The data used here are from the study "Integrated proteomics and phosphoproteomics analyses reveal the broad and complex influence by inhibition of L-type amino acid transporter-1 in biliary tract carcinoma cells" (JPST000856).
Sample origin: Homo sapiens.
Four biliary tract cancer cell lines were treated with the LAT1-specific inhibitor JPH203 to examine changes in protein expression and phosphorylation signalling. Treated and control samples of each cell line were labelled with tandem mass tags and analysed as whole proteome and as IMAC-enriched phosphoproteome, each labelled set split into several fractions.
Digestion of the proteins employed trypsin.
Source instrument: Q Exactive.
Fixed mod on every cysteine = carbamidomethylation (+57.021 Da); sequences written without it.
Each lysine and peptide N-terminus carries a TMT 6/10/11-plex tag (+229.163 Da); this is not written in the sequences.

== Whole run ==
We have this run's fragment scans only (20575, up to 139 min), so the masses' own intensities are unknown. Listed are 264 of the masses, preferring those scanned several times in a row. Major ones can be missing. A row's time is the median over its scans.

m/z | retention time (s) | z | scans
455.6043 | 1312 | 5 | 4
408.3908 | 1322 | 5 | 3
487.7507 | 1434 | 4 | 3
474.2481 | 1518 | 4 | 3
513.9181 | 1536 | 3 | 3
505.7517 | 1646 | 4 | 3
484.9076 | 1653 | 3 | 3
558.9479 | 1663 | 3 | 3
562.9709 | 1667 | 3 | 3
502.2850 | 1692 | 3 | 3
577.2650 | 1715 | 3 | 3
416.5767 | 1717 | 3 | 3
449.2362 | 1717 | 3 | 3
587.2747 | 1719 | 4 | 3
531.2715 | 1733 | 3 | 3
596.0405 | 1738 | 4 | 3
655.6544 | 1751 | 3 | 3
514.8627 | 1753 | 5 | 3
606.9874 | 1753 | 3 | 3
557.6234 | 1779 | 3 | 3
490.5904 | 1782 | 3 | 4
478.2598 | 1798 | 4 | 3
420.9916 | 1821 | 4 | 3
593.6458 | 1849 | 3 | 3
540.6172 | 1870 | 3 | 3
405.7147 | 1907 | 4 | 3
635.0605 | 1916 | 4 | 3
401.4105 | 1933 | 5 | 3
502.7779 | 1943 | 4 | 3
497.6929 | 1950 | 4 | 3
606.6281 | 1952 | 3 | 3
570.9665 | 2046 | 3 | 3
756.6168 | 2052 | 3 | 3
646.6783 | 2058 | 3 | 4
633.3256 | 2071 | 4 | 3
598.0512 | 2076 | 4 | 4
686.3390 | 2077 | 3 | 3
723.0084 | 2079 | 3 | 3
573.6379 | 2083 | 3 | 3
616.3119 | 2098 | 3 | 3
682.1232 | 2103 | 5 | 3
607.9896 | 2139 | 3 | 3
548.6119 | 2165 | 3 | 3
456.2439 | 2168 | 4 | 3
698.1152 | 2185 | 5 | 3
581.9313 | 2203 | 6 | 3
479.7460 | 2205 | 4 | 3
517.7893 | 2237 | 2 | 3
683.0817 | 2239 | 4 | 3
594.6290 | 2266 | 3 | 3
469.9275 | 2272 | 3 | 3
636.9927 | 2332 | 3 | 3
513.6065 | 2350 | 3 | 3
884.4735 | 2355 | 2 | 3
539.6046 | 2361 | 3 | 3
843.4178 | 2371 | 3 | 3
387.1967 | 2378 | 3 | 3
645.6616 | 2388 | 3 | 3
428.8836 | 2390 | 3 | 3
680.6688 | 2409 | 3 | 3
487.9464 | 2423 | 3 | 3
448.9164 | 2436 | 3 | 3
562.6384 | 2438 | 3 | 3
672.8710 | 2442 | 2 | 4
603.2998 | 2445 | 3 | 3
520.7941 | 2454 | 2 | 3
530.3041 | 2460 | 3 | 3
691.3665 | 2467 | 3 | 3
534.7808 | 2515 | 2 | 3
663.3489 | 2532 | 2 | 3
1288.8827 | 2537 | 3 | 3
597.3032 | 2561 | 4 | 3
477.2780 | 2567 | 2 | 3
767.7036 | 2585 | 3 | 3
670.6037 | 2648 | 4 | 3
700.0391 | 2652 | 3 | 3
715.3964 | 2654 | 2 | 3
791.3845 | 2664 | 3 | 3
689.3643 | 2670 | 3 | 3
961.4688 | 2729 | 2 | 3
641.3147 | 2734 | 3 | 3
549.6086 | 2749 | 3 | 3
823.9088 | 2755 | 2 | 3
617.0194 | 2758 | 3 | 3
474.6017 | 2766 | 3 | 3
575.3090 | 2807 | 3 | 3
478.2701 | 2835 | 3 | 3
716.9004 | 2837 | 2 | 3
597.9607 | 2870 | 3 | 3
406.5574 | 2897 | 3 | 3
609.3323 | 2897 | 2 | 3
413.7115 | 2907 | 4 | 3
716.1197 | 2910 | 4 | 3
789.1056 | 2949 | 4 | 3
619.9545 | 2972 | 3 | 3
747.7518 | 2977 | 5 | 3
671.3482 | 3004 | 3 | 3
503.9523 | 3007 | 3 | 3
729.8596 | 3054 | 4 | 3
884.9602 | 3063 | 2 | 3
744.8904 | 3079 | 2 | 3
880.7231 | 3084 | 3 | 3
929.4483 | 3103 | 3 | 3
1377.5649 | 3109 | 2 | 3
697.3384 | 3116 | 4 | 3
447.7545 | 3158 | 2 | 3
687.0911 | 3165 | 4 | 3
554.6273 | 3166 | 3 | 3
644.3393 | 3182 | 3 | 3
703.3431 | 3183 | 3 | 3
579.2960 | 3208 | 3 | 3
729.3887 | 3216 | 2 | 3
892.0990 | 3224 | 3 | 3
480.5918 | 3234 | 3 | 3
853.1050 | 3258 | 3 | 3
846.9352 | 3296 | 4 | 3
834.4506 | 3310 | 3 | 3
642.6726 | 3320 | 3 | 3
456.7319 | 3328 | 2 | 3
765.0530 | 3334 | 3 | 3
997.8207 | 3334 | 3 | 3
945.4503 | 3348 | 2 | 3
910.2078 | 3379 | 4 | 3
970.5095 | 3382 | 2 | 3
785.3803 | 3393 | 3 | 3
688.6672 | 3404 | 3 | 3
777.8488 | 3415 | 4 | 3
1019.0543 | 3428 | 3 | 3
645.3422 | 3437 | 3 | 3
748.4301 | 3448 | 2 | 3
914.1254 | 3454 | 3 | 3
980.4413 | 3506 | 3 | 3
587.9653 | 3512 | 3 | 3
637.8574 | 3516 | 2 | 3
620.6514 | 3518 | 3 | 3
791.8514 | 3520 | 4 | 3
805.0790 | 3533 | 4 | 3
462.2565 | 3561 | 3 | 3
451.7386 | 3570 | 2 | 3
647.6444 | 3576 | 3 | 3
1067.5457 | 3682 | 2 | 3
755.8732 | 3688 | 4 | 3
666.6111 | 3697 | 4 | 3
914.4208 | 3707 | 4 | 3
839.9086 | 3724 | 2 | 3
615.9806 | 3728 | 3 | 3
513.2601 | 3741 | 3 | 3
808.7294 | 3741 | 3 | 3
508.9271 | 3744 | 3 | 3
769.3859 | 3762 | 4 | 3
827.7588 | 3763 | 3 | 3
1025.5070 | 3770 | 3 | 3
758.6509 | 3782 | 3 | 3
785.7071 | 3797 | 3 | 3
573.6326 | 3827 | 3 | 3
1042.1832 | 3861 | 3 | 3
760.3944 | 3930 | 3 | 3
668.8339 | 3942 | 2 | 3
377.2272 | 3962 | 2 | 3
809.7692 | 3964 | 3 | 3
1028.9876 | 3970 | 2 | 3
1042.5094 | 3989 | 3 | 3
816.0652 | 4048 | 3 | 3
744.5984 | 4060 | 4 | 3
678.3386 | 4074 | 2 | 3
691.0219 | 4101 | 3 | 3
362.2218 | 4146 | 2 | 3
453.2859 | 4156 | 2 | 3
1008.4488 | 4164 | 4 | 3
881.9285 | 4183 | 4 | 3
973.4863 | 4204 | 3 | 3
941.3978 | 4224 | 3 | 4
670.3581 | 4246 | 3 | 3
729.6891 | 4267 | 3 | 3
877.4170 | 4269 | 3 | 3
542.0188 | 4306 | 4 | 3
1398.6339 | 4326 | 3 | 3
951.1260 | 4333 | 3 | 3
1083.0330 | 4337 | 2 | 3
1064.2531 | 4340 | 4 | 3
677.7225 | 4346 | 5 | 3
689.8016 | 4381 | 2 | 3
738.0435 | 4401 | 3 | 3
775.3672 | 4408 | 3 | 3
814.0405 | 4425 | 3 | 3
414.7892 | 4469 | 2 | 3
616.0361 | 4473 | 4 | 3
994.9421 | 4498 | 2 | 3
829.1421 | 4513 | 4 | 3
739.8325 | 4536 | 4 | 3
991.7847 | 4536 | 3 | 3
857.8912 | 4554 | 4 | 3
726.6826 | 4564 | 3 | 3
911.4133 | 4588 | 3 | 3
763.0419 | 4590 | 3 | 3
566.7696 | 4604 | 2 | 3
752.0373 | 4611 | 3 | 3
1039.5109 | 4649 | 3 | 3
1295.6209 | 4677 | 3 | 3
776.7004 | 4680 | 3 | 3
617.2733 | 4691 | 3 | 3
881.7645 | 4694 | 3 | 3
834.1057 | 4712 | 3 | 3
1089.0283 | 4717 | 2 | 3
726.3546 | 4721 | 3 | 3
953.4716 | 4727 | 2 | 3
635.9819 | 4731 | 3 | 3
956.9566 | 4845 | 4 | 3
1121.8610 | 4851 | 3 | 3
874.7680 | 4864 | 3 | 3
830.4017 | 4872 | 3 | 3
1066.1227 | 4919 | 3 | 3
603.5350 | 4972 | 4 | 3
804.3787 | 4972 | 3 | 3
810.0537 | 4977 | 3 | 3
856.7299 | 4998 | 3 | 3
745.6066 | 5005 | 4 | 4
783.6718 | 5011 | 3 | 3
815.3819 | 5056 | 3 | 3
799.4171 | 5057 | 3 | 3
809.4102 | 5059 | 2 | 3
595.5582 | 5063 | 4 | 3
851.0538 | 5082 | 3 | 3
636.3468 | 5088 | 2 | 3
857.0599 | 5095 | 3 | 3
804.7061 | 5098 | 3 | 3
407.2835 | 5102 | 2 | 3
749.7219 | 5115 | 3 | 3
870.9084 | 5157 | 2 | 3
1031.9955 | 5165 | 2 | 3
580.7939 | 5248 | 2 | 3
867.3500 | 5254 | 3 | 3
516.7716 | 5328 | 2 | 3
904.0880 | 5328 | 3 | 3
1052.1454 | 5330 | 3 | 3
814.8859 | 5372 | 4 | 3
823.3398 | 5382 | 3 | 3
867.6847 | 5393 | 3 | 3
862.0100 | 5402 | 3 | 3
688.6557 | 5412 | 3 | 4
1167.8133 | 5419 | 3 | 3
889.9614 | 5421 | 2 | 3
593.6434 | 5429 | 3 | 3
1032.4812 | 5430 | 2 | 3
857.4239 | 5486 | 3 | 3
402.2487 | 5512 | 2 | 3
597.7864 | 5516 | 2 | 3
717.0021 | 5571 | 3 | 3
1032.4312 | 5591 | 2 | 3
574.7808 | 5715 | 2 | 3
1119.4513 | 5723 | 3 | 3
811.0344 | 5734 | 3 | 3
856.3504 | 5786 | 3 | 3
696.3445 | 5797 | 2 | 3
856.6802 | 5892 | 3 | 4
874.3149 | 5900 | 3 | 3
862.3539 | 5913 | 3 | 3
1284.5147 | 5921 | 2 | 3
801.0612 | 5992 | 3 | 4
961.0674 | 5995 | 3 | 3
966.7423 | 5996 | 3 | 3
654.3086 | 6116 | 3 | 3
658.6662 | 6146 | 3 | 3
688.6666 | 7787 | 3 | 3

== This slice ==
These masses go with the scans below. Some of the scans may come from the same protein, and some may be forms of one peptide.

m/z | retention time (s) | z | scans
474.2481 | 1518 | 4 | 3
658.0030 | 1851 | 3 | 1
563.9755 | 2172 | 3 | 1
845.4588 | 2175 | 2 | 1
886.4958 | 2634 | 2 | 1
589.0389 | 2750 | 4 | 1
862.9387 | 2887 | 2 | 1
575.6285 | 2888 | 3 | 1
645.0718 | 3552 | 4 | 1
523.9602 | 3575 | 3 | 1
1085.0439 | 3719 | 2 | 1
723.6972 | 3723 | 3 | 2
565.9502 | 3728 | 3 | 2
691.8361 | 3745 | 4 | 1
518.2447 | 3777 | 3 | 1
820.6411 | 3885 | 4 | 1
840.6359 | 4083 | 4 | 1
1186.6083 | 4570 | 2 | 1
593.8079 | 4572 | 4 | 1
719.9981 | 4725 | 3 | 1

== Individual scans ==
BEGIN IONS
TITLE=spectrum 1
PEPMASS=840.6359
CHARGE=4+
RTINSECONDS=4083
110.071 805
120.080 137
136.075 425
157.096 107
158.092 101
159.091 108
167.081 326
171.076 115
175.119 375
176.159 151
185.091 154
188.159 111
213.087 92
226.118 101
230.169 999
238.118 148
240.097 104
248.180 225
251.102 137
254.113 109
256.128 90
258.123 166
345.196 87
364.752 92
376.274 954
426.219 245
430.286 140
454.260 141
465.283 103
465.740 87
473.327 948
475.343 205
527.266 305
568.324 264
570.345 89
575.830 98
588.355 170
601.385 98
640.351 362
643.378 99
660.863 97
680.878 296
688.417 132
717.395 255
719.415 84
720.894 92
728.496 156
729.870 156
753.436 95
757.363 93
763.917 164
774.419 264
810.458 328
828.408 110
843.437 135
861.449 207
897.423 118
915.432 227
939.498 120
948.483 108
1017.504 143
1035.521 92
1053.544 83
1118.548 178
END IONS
Identified fragments: imm. Y at 136.075 | intact tag at 230.169 | y4(2+) at 364.752 | y1 at 376.274 | b2 at 430.286 | b4-H2O at 570.345 | b4 at 588.355 | b5 at 717.395 | y4 at 728.496 | b6 at 774.419 | b7-H2O at 843.437 | b7 at 861.449 | b8 at 948.483 | b9-H2O at 1017.504 | b9 at 1035.521 | b10-H2O at 1118.548
Plausible peptides:
1) VTGTEGSSSTLVDY(+79.97)T(+79.97)S(+79.97)TSSTGGSPVRK, 0.15
2) VTGTEGSSSTLVDY(+79.97)T(+79.97)STS(+79.97)STGGSPVRK, 0.10
3) VTGTEGSSSTLVDY(+79.97)T(+79.97)ST(+79.97)SSTGGSPVRK, 0.10
4) VTGTEGSSST(+79.97)LVDY(+79.97)TS(+79.97)TSSTGGSPVRK, 0.10

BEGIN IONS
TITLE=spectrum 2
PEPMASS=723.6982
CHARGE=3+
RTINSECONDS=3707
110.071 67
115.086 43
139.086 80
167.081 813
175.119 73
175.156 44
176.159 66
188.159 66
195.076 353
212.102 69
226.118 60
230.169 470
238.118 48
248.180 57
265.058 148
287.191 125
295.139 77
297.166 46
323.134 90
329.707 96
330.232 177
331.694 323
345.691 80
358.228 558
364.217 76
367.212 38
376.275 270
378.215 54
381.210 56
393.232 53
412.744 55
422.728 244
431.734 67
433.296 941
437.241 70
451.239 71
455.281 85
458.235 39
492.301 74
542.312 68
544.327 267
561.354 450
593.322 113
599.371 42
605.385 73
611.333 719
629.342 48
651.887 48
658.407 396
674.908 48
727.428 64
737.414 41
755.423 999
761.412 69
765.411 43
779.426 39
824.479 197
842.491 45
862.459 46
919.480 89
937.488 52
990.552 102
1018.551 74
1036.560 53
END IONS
Identified fragments: internal PQ at 226.118 | intact tag at 230.169 | internal S(+79.97)P at 265.058 | b1 at 287.191 | y4(2+) at 329.707 | a2 at 330.232 | b2 at 358.228 | y5-H3PO4(2+) at 364.217 | y1 at 376.275 | y6-H3PO4(2+) at 412.744 | y2 at 433.296 | b3 at 455.281 | b4 at 542.312 | y3-NH3 at 544.327 | y3 at 561.354 | b5-H3PO4 at 611.333 | y4 at 658.407 | y5-H3PO4 at 727.428 | b7-H3PO4 at 779.426 | y6-H3PO4 at 824.479 | b9-H3PO4 at 937.488 | b10-H3PO4 at 1036.560
Plausible peptides:
1) GAPSS(+79.97)PATGVLPS(+79.97)PQGK, 0.65
2) GAPSSPAT(+79.97)GVLPS(+79.97)PQGK, 0.35

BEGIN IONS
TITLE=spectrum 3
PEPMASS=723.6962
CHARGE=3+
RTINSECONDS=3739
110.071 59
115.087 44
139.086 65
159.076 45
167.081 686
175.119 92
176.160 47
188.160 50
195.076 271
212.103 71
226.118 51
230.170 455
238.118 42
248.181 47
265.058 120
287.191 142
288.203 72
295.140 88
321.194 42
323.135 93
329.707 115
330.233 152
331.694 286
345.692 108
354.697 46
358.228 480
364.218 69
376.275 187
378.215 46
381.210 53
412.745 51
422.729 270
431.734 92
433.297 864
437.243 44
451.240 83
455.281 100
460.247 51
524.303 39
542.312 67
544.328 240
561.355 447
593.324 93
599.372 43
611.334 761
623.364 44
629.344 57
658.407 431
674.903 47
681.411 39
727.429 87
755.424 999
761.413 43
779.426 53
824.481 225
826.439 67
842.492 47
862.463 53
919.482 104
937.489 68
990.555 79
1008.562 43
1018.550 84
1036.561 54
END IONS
Identified fragments: internal TG at 159.076 | internal PQ at 226.118 | intact tag at 230.170 | internal S(+79.97)P at 265.058 | b1 at 287.191 | y4-NH3(2+) at 321.194 | y4(2+) at 329.707 | a2 at 330.233 | b2 at 358.228 | y5-H3PO4(2+) at 364.218 | y1 at 376.275 | y6-H3PO4(2+) at 412.745 | y2 at 433.297 | b3 at 455.281 | b4-H2O at 524.303 | b4 at 542.312 | y3-NH3 at 544.328 | y3 at 561.355 | b5-H3PO4 at 611.334 | y4 at 658.407 | y5-H3PO4 at 727.429 | b7-H3PO4 at 779.426 | y6-H3PO4 at 824.481 | b9-H3PO4 at 937.489 | b10-H3PO4 at 1036.561
Plausible peptides:
1) GAPSS(+79.97)PATGVLPS(+79.97)PQGK, 0.95

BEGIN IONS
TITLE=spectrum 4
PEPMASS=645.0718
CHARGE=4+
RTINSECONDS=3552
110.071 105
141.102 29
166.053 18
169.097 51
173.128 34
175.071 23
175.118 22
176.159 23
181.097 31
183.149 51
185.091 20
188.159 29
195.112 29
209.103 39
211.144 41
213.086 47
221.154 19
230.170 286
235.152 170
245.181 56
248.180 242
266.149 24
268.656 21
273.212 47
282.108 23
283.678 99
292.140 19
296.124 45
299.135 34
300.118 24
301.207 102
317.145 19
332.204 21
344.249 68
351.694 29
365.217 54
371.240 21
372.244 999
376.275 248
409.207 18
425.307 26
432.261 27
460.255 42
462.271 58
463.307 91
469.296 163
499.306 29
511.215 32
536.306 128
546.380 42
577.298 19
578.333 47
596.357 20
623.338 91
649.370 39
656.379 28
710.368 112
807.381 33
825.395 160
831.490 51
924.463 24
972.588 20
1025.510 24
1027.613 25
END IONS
Identified fragments: internal AP-CO at 141.102 | internal AP at 169.097 | internal SS at 175.071 | internal PD-CO at 185.091 | internal PP at 195.112 | internal PD at 213.086 | intact tag at 230.170 | internal APP at 266.149 | y2(2+) at 268.656 | a1 at 273.212 | internal PDS-H2O at 282.108 | internal SQT-H2O at 299.135 | internal PDS at 300.118 | b1 at 301.207 | internal SQT at 317.145 | a2 at 344.249 | b2 at 372.244 | y1 at 376.275 | internal PPPPA at 460.255 | b3 at 469.296 | y2 at 536.306 | y3 at 623.338 | y4 at 710.368 | y5-H2O at 807.381 | y5 at 825.395 | b7 at 831.490 | y6 at 924.463 | y7 at 1025.510 | b9-H3PO4 at 1027.613
Plausible peptides:
1) AAPPPPALT(+79.97)PDSQTVDSSCK, 0.85
2) AAPPPPALTPDS(+79.97)QTVDSSCK, 0.15

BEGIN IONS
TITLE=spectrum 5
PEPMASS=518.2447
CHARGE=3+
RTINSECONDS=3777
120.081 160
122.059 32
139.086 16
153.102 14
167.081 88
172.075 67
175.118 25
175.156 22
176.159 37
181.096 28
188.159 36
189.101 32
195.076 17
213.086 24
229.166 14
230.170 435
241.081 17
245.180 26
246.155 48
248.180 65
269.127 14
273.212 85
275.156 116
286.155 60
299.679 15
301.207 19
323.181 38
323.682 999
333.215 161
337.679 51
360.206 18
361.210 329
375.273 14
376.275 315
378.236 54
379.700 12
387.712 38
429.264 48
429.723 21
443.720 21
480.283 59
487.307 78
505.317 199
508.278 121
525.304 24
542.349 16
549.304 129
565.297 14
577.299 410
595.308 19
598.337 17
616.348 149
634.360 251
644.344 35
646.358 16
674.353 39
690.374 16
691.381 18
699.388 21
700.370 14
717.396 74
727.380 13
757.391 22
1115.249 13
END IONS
Identified fragments: imm. F at 120.081 | intact tag at 230.170 | a1 at 333.215 | b1 at 361.210 | y1 at 376.275 | a2 at 480.283 | y2-H2O at 487.307 | y2 at 505.317 | b2 at 508.278 | b3-H3PO4 at 577.299 | y3-H2O at 616.348 | y3 at 634.360 | b4-H3PO4 at 674.353 | y4-CH4SO at 717.396
Plausible peptides:
1) MFS(+79.97)PM(+15.99)EEK, 0.99

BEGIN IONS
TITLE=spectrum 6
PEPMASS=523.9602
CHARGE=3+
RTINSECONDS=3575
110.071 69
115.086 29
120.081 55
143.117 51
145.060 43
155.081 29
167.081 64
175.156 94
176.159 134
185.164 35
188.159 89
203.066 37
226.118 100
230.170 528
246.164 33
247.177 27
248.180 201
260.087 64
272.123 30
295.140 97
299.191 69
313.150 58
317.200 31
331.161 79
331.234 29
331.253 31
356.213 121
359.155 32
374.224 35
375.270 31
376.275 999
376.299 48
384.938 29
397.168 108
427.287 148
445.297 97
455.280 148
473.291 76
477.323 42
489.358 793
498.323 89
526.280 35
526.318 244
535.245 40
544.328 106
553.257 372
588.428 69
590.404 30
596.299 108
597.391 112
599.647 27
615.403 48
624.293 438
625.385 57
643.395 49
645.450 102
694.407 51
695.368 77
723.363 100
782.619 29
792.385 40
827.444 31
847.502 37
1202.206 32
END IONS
Identified fragments: internal SD at 203.066 | intact tag at 230.170 | internal SDG at 260.087 | internal DGV at 272.123 | b2-H3PO4 at 356.213 | internal VSDG at 359.155 | y1 at 376.275 | b1 at 397.168 | b3-H3PO4 at 455.280 | y2 at 489.358 | b4-H3PO4 at 526.318 | b3-H2O at 535.245 | b3 at 553.257 | y3 at 588.428 | a4 at 596.299 | b4 at 624.293 | b5-H3PO4 at 625.385 | y4 at 645.450 | a5 at 695.368 | b5 at 723.363 | b6-H2O at 792.385 | b7-H3PO4 at 827.444 | y6 at 847.502
Plausible peptides:
1) S(+79.97)GVAVSDGVIK, 0.99

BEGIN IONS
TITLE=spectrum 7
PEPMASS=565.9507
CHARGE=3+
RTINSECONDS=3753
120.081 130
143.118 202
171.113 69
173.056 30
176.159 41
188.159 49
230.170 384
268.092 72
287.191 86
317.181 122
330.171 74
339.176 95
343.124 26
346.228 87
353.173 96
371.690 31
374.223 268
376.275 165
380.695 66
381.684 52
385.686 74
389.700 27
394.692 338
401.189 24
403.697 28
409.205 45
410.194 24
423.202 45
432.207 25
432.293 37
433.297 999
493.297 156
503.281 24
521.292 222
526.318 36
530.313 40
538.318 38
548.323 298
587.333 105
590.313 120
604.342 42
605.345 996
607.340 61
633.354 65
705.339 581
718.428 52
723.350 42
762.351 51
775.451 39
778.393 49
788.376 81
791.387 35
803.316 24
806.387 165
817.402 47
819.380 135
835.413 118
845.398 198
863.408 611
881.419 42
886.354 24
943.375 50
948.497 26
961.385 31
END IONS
Identified fragments: -
Plausible peptides: unidentified

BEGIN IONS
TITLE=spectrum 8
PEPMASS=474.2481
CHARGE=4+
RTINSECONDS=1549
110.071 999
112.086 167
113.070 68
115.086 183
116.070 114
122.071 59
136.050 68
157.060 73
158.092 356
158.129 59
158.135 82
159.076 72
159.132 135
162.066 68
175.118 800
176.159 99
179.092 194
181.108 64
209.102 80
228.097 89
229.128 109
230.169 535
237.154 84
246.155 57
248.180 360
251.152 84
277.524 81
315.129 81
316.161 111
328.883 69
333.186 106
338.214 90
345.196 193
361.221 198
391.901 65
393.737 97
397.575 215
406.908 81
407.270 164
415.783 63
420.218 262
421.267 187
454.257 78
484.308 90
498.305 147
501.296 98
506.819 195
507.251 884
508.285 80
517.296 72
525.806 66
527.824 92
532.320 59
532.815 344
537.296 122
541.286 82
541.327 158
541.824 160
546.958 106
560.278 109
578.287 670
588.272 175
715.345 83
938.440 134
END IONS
Identified fragments: imm. H at 110.071 | imm. R-NH3 at 112.086 | y1-NH3 at 158.092 | internal AS at 159.076 | y1 at 175.118 | internal HA-CO at 181.108 | internal HA at 209.102 | y2-NH3 at 229.128 | intact tag at 230.169 | y2 at 246.155 | b2(2+) at 251.152 | y3-NH3 at 316.161 | y3 at 333.186 | b5(3+) at 338.214 | b1 at 345.196 | y4 at 420.218 | b3-NH3(2+) at 421.267 | b5-NH3(2+) at 498.305 | b2 at 501.296 | b5(2+) at 506.819 | y5 at 507.251 | b6-H3PO4(2+) at 541.327 | y6-H2O at 560.278 | y6 at 578.287 | y7 at 715.345 | y10-H3PO4 at 938.440
Plausible peptides:
1) DRKPGS(+79.97)HASSSAR, 0.99

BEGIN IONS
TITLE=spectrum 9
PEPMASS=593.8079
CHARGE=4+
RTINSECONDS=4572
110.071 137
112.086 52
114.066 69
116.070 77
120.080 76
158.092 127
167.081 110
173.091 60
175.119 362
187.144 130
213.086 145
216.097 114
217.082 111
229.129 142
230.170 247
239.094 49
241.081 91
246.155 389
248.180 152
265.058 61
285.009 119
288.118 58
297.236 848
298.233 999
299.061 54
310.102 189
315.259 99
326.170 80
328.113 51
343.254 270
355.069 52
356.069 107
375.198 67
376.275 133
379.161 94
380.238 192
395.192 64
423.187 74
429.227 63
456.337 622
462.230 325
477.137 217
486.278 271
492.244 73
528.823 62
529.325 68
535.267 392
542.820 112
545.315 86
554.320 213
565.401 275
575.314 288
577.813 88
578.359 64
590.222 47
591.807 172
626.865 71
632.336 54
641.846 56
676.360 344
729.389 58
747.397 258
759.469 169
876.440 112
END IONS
Identified fragments: imm. H at 110.071 | imm. R-NH3 at 112.086 | y1-NH3 at 158.092 | internal AT at 173.091 | y1 at 175.119 | internal PD at 213.086 | internal SQ at 216.097 | internal SE at 217.082 | y2-NH3 at 229.129 | intact tag at 230.170 | y2 at 246.155 | internal PS(+79.97) at 265.058 | internal SEA at 288.118 | a1 at 315.259 | internal PDL at 326.170 | b1 at 343.254 | y3 at 375.198 | b5-H3PO4(2+) at 380.238 | b5(2+) at 429.227 | b2 at 456.337 | y4 at 462.230 | internal PS(+79.97)PD at 477.137 | b7-H3PO4(2+) at 486.278 | b7(2+) at 535.267 | b8-H3PO4(2+) at 542.820 | a3 at 565.401 | y5 at 575.314 | internal PS(+79.97)PDL at 590.222 | b8(2+) at 591.807 | b9-H2O(2+) at 632.336 | y6 at 676.360 | y7-H2O at 729.389 | y7 at 747.397 | b5-H3PO4 at 759.469 | y8 at 876.440
Plausible peptides:
1) LLHPS(+79.97)PDLVSQEATLSEAR, 0.99

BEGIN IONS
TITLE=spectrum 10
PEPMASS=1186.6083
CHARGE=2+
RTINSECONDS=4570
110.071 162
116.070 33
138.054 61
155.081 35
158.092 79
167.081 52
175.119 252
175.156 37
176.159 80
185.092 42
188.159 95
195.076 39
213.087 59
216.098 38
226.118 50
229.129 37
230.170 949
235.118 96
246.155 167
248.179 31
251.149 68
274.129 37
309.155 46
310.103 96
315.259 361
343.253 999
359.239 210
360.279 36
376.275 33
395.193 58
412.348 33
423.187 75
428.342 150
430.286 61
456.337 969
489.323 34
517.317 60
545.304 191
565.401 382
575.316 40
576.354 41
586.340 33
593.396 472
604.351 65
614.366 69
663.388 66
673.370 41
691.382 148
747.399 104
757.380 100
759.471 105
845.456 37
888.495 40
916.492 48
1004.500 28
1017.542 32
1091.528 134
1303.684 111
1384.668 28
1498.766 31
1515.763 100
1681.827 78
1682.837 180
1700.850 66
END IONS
The same neutral mass as scan 9, in a different charge state and at about the same time. Recurring here: scan 9's b1, b2, y1, y2, y5 and y7.
Identified fragments: imm. H at 110.071 | y1-NH3 at 158.092 | y1 at 175.119 | internal PD-CO at 185.092 | internal PD at 213.087 | internal SQ at 216.098 | y2-NH3 at 229.129 | intact tag at 230.170 | internal HP at 235.118 | y2 at 246.155 | internal LH at 251.149 | a1 at 315.259 | b1 at 343.253 | a2 at 428.342 | b2 at 456.337 | a3 at 565.401 | y5 at 575.316 | b3 at 593.396 | y7 at 747.399 | b5-H3PO4 at 759.471 | y9 at 1004.500 | y10 at 1091.528 | y12 at 1303.684 | y14 at 1515.763 | y16-H3PO4 at 1681.827
Plausible peptides:
1) LLHPS(+79.97)PDLVSQEATLSEAR, 0.99

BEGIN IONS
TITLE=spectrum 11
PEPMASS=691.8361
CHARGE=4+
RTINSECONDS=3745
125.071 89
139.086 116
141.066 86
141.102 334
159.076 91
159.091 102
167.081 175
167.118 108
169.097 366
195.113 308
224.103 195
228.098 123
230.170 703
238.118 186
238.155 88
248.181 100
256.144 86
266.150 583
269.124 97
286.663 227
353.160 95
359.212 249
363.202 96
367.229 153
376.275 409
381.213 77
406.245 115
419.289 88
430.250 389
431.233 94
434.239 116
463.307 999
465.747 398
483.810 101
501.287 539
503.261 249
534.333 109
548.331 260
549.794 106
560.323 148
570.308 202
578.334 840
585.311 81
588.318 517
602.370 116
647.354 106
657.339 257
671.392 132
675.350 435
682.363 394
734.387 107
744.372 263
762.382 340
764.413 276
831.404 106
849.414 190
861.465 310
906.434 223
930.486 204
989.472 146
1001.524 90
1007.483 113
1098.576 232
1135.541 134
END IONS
Identified fragments: internal AS-H2O at 141.066 | internal PA-CO at 141.102 | internal AS at 159.076 | imm. W at 159.091 | internal PP-CO at 167.118 | internal PA at 169.097 | internal PP at 195.113 | intact tag at 230.170 | internal PAP at 266.150 | b1 at 359.212 | internal PAPP at 363.202 | y1 at 376.275 | b2 at 430.250 | y5(2+) at 431.233 | internal PAPPA at 434.239 | y2 at 463.307 | y6-H3PO4(2+) at 465.747 | b3 at 501.287 | y8-H3PO4(2+) at 549.794 | y3-H2O at 560.323 | b4-H2O at 570.308 | y3 at 578.334 | y9-H3PO4(2+) at 585.311 | b4 at 588.318 | a5 at 647.354 | b5-H2O at 657.339 | b5 at 675.350 | y11-H3PO4(2+) at 682.363 | a6 at 734.387 | b6-H2O at 744.372 | b6 at 762.382 | y4 at 764.413 | b7-H2O at 831.404 | b7 at 849.414 | y5 at 861.465 | b8 at 906.434 | y6-H3PO4 at 930.486 | b9-H2O at 989.472 | y7-H3PO4 at 1001.524 | b9 at 1007.483 | y8-H3PO4 at 1098.576 | b10 at 1135.541
Plausible peptides:
1) EAASSSSGTQPAPPAPAS(+79.97)PWDSK, 0.99

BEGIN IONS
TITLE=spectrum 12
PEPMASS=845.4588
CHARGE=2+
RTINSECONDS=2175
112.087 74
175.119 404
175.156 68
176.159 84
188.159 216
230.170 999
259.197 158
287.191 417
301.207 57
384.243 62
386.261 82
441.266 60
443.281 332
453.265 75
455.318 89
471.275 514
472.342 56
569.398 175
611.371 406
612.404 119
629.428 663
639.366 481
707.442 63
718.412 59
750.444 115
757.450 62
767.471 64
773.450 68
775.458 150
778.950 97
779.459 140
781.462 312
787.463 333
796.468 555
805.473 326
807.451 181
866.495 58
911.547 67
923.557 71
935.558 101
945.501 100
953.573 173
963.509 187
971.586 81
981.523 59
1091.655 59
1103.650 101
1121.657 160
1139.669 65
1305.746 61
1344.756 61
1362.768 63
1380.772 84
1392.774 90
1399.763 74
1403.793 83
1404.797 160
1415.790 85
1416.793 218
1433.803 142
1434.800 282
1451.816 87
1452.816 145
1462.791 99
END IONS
Identified fragments: imm. R-NH3 at 112.087 | y1 at 175.119 | intact tag at 230.170 | a1 at 259.197 | b1 at 287.191 | b2 at 384.243 | a3 at 443.281 | b3-H2O at 453.265 | internal PK at 455.318 | b3 at 471.275 | a5 at 611.371 | y3-NH3 at 612.404 | y3 at 629.428 | b5 at 639.366 | b6-H2O at 718.412 | a7 at 779.459 | precursor-H3PO4(2+) at 796.468 | b7 at 807.451 | y7-H3PO4 at 953.573 | b9-H3PO4 at 963.509 | y9-H3PO4 at 1121.657 | y11-H3PO4 at 1305.746
Plausible peptides:
1) GPSPAPASS(+79.97)PKR, 0.95

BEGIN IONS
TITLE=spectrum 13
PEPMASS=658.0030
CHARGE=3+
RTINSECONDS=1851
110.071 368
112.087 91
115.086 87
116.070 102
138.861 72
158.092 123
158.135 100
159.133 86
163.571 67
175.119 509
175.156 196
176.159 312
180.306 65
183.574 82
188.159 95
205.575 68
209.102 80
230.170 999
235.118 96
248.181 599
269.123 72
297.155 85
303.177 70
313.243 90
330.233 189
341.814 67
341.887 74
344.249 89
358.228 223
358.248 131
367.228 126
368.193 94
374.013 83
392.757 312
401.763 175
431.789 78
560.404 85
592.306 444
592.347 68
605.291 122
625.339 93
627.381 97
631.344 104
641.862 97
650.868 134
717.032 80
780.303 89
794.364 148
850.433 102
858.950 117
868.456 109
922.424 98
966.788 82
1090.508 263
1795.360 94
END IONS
Identified fragments: imm. R-NH3 at 112.087 | y1-NH3 at 158.092 | y1 at 175.119 | intact tag at 230.170 | internal PAQ at 297.155 | y2 at 303.177 | a1 at 330.233 | b1 at 358.228 | b2(2+) at 358.248 | b3-H3PO4(2+) at 392.757 | y5 at 592.306 | precursor-H3PO4(3+) at 625.339 | b8-H3PO4(2+) at 641.862 | y7 at 794.364 | y8 at 922.424 | y10 at 1090.508
Plausible peptides:
1) QKS(+79.97)PAQSDSTTQR, 0.99

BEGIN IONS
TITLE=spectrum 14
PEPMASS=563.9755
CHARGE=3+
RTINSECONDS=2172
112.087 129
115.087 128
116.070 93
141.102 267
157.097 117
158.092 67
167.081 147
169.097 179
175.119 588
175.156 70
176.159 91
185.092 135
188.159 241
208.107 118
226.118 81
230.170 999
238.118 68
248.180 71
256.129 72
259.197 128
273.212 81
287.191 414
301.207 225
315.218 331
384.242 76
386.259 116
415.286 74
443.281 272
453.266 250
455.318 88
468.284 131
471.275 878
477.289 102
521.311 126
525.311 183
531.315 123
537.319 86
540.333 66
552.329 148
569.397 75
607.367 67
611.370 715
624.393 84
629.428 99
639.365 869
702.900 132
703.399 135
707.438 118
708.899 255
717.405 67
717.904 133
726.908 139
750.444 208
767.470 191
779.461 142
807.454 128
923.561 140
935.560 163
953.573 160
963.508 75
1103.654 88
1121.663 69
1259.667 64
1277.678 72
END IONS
Same neutral mass as scan 12, in a different charge state and at about the same time. Recurring here: that scan's b1, b2, b3, b5, b7, y1 and y3.
Identified fragments: imm. R-NH3 at 112.087 | y1-NH3 at 158.092 | y1 at 175.119 | intact tag at 230.170 | internal SPA-H2O at 238.118 | internal SPA at 256.129 | a1 at 259.197 | b1 at 287.191 | y3(2+) at 315.218 | b2 at 384.242 | a3 at 443.281 | b3-H2O at 453.266 | b3 at 471.275 | y7-H3PO4(2+) at 477.289 | precursor-H3PO4(3+) at 531.315 | a5 at 611.370 | y3 at 629.428 | b5 at 639.365 | a7 at 779.461 | b7 at 807.454 | y7-H3PO4 at 953.573 | b9-H3PO4 at 963.508 | y9-H3PO4 at 1121.663
Plausible peptides:
1) GPSPAPASS(+79.97)PKR, 0.85
2) GPSPAPAS(+79.97)SPKR, 0.10

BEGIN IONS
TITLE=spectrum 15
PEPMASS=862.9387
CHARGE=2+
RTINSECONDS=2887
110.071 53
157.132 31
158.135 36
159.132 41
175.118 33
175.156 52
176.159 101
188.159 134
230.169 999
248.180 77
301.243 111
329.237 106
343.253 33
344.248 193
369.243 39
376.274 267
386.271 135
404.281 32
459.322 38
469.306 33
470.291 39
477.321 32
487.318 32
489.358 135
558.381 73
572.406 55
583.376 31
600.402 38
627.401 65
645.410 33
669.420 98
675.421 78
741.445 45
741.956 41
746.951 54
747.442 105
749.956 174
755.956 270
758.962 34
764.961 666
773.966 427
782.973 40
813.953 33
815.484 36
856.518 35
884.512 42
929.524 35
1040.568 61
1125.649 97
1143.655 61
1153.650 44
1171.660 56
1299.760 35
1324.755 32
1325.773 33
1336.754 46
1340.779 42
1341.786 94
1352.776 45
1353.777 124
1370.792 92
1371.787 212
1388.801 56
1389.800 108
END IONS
Identified fragments: intact tag at 230.169 | y1 at 376.274 | b1 at 386.271 | a2 at 459.322 | b2-H2O at 469.306 | b2-NH3 at 470.291 | b2 at 487.318 | y2 at 489.358 | y3-H3PO4 at 558.381 | a3 at 572.406 | b3-NH3 at 583.376 | b3 at 600.402 | y4-H3PO4 at 645.410 | b4-H2O at 669.420 | precursor-H3PO4(2+) at 813.953 | b5 at 815.484 | b6-H3PO4 at 884.512
Plausible peptides:
1) RTISQS(+79.97)SS(+79.97)LK, 0.65
2) RTIS(+79.97)QSSS(+79.97)LK, 0.20
3) RTISQS(+79.97)S(+79.97)SLK, 0.05

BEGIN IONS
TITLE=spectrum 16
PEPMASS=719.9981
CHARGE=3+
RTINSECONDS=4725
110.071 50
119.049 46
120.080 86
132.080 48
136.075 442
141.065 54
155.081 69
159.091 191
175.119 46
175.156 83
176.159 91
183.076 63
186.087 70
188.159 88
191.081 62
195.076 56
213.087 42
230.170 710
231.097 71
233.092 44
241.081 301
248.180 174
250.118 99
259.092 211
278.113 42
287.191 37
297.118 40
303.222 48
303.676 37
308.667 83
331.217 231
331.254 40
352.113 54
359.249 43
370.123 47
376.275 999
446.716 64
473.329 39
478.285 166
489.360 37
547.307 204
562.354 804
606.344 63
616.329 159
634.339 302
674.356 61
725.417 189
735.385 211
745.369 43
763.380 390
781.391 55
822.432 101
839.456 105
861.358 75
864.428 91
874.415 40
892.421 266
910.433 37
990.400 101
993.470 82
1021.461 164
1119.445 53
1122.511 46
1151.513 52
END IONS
Identified fragments: imm. F at 120.080 | imm. Y at 136.075 | imm. W at 159.091 | internal AN at 186.087 | intact tag at 230.170 | internal EE-CO at 231.097 | internal EE-H2O at 241.081 | internal NY-CO at 250.118 | internal EE at 259.092 | internal NY at 278.113 | a1 at 303.222 | b1 at 331.217 | y1-NH3 at 359.249 | y1 at 376.275 | b2 at 478.285 | b3-H3PO4 at 547.307 | y2 at 562.354 | b4-H3PO4 at 634.339 | y3 at 725.417 | b5-H3PO4 at 763.380 | y4-NH3 at 822.432 | y4 at 839.456 | b5 at 861.358 | b6-H3PO4 at 892.421 | b6 at 990.400 | b7-H3PO4 at 1021.461 | b7 at 1119.445
Plausible peptides:
1) TFS(+79.97)SEEEEANYWK, 0.75
2) TFSS(+79.97)EEEEANYWK, 0.25

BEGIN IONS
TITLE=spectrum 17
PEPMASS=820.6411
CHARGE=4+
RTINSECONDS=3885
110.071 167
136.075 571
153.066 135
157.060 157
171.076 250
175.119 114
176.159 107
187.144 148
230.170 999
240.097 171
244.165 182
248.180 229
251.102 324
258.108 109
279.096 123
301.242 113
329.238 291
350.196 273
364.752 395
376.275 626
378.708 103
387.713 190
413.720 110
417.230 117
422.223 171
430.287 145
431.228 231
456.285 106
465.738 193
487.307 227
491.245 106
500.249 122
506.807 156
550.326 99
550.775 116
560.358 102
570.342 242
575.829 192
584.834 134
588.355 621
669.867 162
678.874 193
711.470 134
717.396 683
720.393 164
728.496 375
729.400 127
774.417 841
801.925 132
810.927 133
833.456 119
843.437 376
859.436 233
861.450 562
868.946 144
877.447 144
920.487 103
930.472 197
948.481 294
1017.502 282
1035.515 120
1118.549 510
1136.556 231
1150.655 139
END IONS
Identified fragments: imm. Y at 136.075 | intact tag at 230.170 | internal DY-CO at 251.102 | internal DY at 279.096 | a1 at 301.242 | b1 at 329.238 | y4(2+) at 364.752 | y1 at 376.275 | b2 at 430.287 | y7-H3PO4(2+) at 456.285 | b3 at 487.307 | y8-H3PO4(2+) at 506.807 | y9-H3PO4(2+) at 550.326 | a4 at 560.358 | b4-H2O at 570.342 | b4 at 588.355 | y4-NH3 at 711.470 | b5 at 717.396 | y4 at 728.496 | b6 at 774.417 | a7 at 833.456 | b7-H2O at 843.437 | b7 at 861.450 | a8 at 920.487 | b8-H2O at 930.472 | b8 at 948.481 | b9-H2O at 1017.502 | b9 at 1035.515 | b10-H2O at 1118.549 | b10 at 1136.556
Plausible peptides:
1) VTGTEGSSSTLVDYTSTS(+79.97)STGGS(+79.97)PVRK, 0.20
2) VTGTEGSSSTLVDY(+79.97)TSTSSTGGS(+79.97)PVRK, 0.20
3) VTGTEGSSSTLVDYTS(+79.97)TSSTGGS(+79.97)PVRK, 0.20
4) VTGTEGSSSTLVDYT(+79.97)STSSTGGS(+79.97)PVRK, 0.15

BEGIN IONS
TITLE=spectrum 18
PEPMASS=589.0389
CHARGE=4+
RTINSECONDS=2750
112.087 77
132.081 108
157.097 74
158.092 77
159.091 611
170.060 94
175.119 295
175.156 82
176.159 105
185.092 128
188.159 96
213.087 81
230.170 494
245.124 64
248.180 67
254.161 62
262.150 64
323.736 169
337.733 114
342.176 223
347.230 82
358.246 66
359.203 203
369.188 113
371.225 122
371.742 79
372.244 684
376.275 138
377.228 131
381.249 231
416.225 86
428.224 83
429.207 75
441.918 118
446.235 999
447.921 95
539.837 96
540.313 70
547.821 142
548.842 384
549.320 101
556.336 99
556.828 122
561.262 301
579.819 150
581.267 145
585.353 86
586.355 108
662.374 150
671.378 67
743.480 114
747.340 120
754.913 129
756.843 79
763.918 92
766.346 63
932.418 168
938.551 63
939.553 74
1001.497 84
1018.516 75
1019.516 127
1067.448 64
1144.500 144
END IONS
Identified fragments: imm. R-NH3 at 112.087 | internal SP-CO at 157.097 | y1-NH3 at 158.092 | imm. W at 159.091 | y1 at 175.119 | internal SP at 185.092 | internal DP at 213.087 | intact tag at 230.170 | y2-NH3 at 245.124 | internal PR at 254.161 | y2 at 262.150 | b2(2+) at 337.733 | y3-NH3 at 342.176 | y3 at 359.203 | internal PRD at 369.188 | b3-H3PO4(2+) at 372.244 | y4-H2O at 428.224 | y4-NH3 at 429.207 | y4 at 446.235 | b6-H3PO4(2+) at 556.336 | y5 at 561.262 | internal PRDPD at 581.267 | b8-H3PO4(2+) at 662.374 | b3-H3PO4 at 743.480 | y6 at 747.340 | b10-H3PO4(2+) at 754.913 | y13(2+) at 756.843 | y8 at 932.418 | y10 at 1144.500
Plausible peptides:
1) SKS(+79.97)PRDPDANWDSPSR, 0.98

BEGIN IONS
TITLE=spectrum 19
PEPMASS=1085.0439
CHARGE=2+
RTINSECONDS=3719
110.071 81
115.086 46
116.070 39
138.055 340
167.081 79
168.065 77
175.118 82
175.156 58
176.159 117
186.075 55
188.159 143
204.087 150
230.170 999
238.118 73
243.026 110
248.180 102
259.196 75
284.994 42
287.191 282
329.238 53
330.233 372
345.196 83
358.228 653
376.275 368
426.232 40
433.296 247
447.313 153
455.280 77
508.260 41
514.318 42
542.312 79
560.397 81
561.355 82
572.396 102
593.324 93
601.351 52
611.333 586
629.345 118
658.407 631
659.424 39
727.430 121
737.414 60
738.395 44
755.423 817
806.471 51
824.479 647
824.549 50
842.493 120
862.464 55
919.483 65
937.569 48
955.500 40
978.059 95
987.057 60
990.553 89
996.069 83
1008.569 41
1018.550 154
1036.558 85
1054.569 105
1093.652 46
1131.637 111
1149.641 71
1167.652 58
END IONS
Same neutral mass as scan 3, in a different charge state and at about the same time. A modification may sit on another residue here, which would move the fragments between the two sites. Shared peaks include scan 3's b1, b2, b3, b4, y1, y2, y3 and y4.
Identified fragments: intact tag at 230.170 | a1 at 259.196 | b1 at 287.191 | a2 at 330.233 | b2 at 358.228 | y1 at 376.275 | y2 at 433.296 | b3 at 455.280 | a4 at 514.318 | b4 at 542.312 | y3 at 561.355 | a5 at 601.351 | b5-H2O at 611.333 | b5 at 629.345 | y4 at 658.407 | y5-H3PO4 at 727.430 | y6-H3PO4 at 824.479 | y7-H3PO4 at 937.569 | b10-H3PO4 at 1036.558 | y9-H3PO4 at 1093.652 | b11-H3PO4 at 1149.641
Plausible peptides:
1) GAPSSPAT(+79.97)GVLPS(+79.97)PQGK, 0.65
2) GAPSS(+79.97)PATGVLPS(+79.97)PQGK, 0.35

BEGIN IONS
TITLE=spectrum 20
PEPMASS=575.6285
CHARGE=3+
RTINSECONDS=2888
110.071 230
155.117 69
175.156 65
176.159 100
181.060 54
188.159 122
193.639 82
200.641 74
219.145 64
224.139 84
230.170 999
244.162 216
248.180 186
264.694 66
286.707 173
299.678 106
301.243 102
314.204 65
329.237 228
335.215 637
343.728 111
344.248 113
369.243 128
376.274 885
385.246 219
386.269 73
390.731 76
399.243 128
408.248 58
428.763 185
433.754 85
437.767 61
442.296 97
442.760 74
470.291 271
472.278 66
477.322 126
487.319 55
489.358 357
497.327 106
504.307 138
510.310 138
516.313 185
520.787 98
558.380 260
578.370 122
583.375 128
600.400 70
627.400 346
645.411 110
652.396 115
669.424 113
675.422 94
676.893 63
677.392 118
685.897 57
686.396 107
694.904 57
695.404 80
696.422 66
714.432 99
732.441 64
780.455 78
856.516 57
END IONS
Identified fragments: b1(2+) at 193.639 | intact tag at 230.170 | b2(2+) at 244.162 | b4-H3PO4(2+) at 335.215 | y1 at 376.274 | b1 at 386.269 | b5-H3PO4(2+) at 399.243 | b6-H3PO4(2+) at 442.760 | b2-NH3 at 470.291 | b2 at 487.319 | y2 at 489.358 | y3-H3PO4 at 558.380 | b3-NH3 at 583.375 | b3 at 600.400 | y4-H3PO4 at 645.411 | b4-H3PO4 at 669.424 | y5-H3PO4 at 732.441
Plausible peptides:
1) RTIS(+79.97)QSSS(+79.97)LK, 0.90
2) RTIS(+79.97)QSS(+79.97)SLK, 0.05

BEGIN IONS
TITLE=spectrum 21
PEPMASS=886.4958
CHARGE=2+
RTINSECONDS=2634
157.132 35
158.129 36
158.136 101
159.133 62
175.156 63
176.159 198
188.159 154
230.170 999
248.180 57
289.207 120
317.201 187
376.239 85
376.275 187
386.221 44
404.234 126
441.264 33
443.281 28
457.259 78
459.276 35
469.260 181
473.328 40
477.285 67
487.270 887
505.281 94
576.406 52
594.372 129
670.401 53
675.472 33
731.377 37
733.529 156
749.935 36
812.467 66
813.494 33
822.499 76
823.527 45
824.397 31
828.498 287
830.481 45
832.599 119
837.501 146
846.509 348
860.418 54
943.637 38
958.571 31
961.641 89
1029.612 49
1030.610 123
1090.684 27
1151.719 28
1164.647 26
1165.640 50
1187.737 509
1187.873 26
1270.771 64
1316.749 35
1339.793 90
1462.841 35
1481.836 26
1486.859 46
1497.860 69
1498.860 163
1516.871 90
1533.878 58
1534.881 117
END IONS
Identified fragments: intact tag at 230.170 | a1 at 289.207 | b1 at 317.201 | a2 at 376.239 | y1 at 376.275 | b2-H2O at 386.221 | b2 at 404.234 | b3-H3PO4 at 487.270 | y6(2+) at 594.372 | y2 at 733.529 | internal PEEVK at 812.467 | y3 at 832.599 | precursor-H3PO4(2+) at 837.501 | y4-H2O at 943.637 | y4 at 961.641 | y5 at 1090.684 | y6 at 1187.737 | y7-H3PO4 at 1270.771
Plausible peptides:
1) SST(+79.97)PEEVKK, 0.99

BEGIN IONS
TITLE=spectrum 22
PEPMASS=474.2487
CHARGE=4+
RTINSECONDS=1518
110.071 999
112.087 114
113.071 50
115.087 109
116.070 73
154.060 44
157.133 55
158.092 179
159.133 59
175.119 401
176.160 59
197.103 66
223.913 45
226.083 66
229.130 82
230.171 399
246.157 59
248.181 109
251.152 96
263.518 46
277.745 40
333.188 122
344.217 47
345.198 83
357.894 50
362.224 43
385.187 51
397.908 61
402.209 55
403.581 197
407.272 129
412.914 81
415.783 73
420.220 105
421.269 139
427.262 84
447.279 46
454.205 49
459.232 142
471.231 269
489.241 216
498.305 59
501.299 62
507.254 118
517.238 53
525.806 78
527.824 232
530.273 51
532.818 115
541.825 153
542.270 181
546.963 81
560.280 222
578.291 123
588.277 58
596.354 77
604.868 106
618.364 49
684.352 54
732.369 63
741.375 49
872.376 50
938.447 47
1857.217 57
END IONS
The same precursor as scan 8. Shared peaks include that scan's b2, b2(2+), y1, y2, y3, y4, y5 and y6.
Identified fragments: imm. H at 110.071 | imm. R-NH3 at 112.087 | y1-NH3 at 158.092 | y1 at 175.119 | y2-NH3 at 229.130 | intact tag at 230.171 | y2 at 246.157 | b2(2+) at 251.152 | y3 at 333.188 | b1 at 345.198 | y4-H2O at 402.209 | y4 at 420.220 | b3-NH3(2+) at 421.269 | y5-H2O at 489.241 | b5-NH3(2+) at 498.305 | b2 at 501.299 | y5 at 507.254 | y6-H2O at 560.280 | y6 at 578.291 | y10-H3PO4 at 938.447
Plausible peptides:
1) DRKPGS(+79.97)HASSSAR, 0.85
2) DRKPGSHAS(+79.97)SSAR, 0.10

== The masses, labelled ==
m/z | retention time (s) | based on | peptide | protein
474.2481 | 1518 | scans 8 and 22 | DRKPGS(+79.97)HASSSAR | SCAF1
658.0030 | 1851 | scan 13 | QKS(+79.97)PAQSDSTTQR | AFF4
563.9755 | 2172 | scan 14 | GPSPAPASS(+79.97)PKR (site uncertain) | SCAF1
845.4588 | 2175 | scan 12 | GPSPAPASS(+79.97)PKR | SCAF1
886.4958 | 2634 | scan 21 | SST(+79.97)PEEVKK | CFL1
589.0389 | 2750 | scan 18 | SKS(+79.97)PRDPDANWDSPSR | AFF4
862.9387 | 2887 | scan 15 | RTISQS(+79.97)SS(+79.97)LK (site uncertain) | AFF4
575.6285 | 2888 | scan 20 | RTIS(+79.97)QSSS(+79.97)LK (site uncertain) | AFF4
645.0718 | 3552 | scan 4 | AAPPPPALT(+79.97)PDSQTVDSSCK (site uncertain) | SCAF1
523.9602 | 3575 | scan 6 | S(+79.97)GVAVSDGVIK | CFL1
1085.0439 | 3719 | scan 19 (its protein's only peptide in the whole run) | GAPSSPAT(+79.97)GVLPS(+79.97)PQGK (site uncertain) | NUP188 (rests on one peptide)
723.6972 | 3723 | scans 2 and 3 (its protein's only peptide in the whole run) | GAPSS(+79.97)PATGVLPS(+79.97)PQGK | NUP188 (rests on one peptide)
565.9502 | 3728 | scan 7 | unknown | -
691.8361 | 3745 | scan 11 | EAASSSSGTQPAPPAPAS(+79.97)PWDSK | SCAF1
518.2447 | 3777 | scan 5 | MFS(+79.97)PM(+15.99)EEK | AFF4
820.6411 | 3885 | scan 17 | VTGTEGSSSTLVDYTSTS(+79.97)STGGS(+79.97)PVRK (only a guess) | RBBP6, if the peptide is right
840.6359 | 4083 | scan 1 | VTGTEGSSSTLVDY(+79.97)T(+79.97)S(+79.97)TSSTGGSPVRK (only a guess) | RBBP6, if the peptide is right
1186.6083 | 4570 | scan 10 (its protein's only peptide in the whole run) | LLHPS(+79.97)PDLVSQEATLSEAR | CMIP (rests on one peptide)
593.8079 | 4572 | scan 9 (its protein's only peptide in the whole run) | LLHPS(+79.97)PDLVSQEATLSEAR | CMIP (rests on one peptide)
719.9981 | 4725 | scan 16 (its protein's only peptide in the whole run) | TFS(+79.97)SEEEEANYWK (site uncertain) | NDE1 (rests on one peptide)

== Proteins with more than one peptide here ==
- Scans 4, 8, 11, 12, 14 and 22: 4 peptides of Splicing factor, arginine/serine-rich 19 (SCAF1, Q9H7N4). These scans cover residues 531-553, 559-571, 717-728 and 981-1000 of its 1312 residues.
- Scans 5, 13, 15, 18 and 20: 4 peptides of AF4/FMR2 family member 4 (AFF4, Q9UHB7). These scans cover residues 210-225, 547-559, 692-699 and 833-842 of its 1163 residues.
- Scans 6 and 21: 2 peptides of Cofilin-1 (CFL1, P23528). These scans cover residues 3-13 and 23-31 of its 166 residues.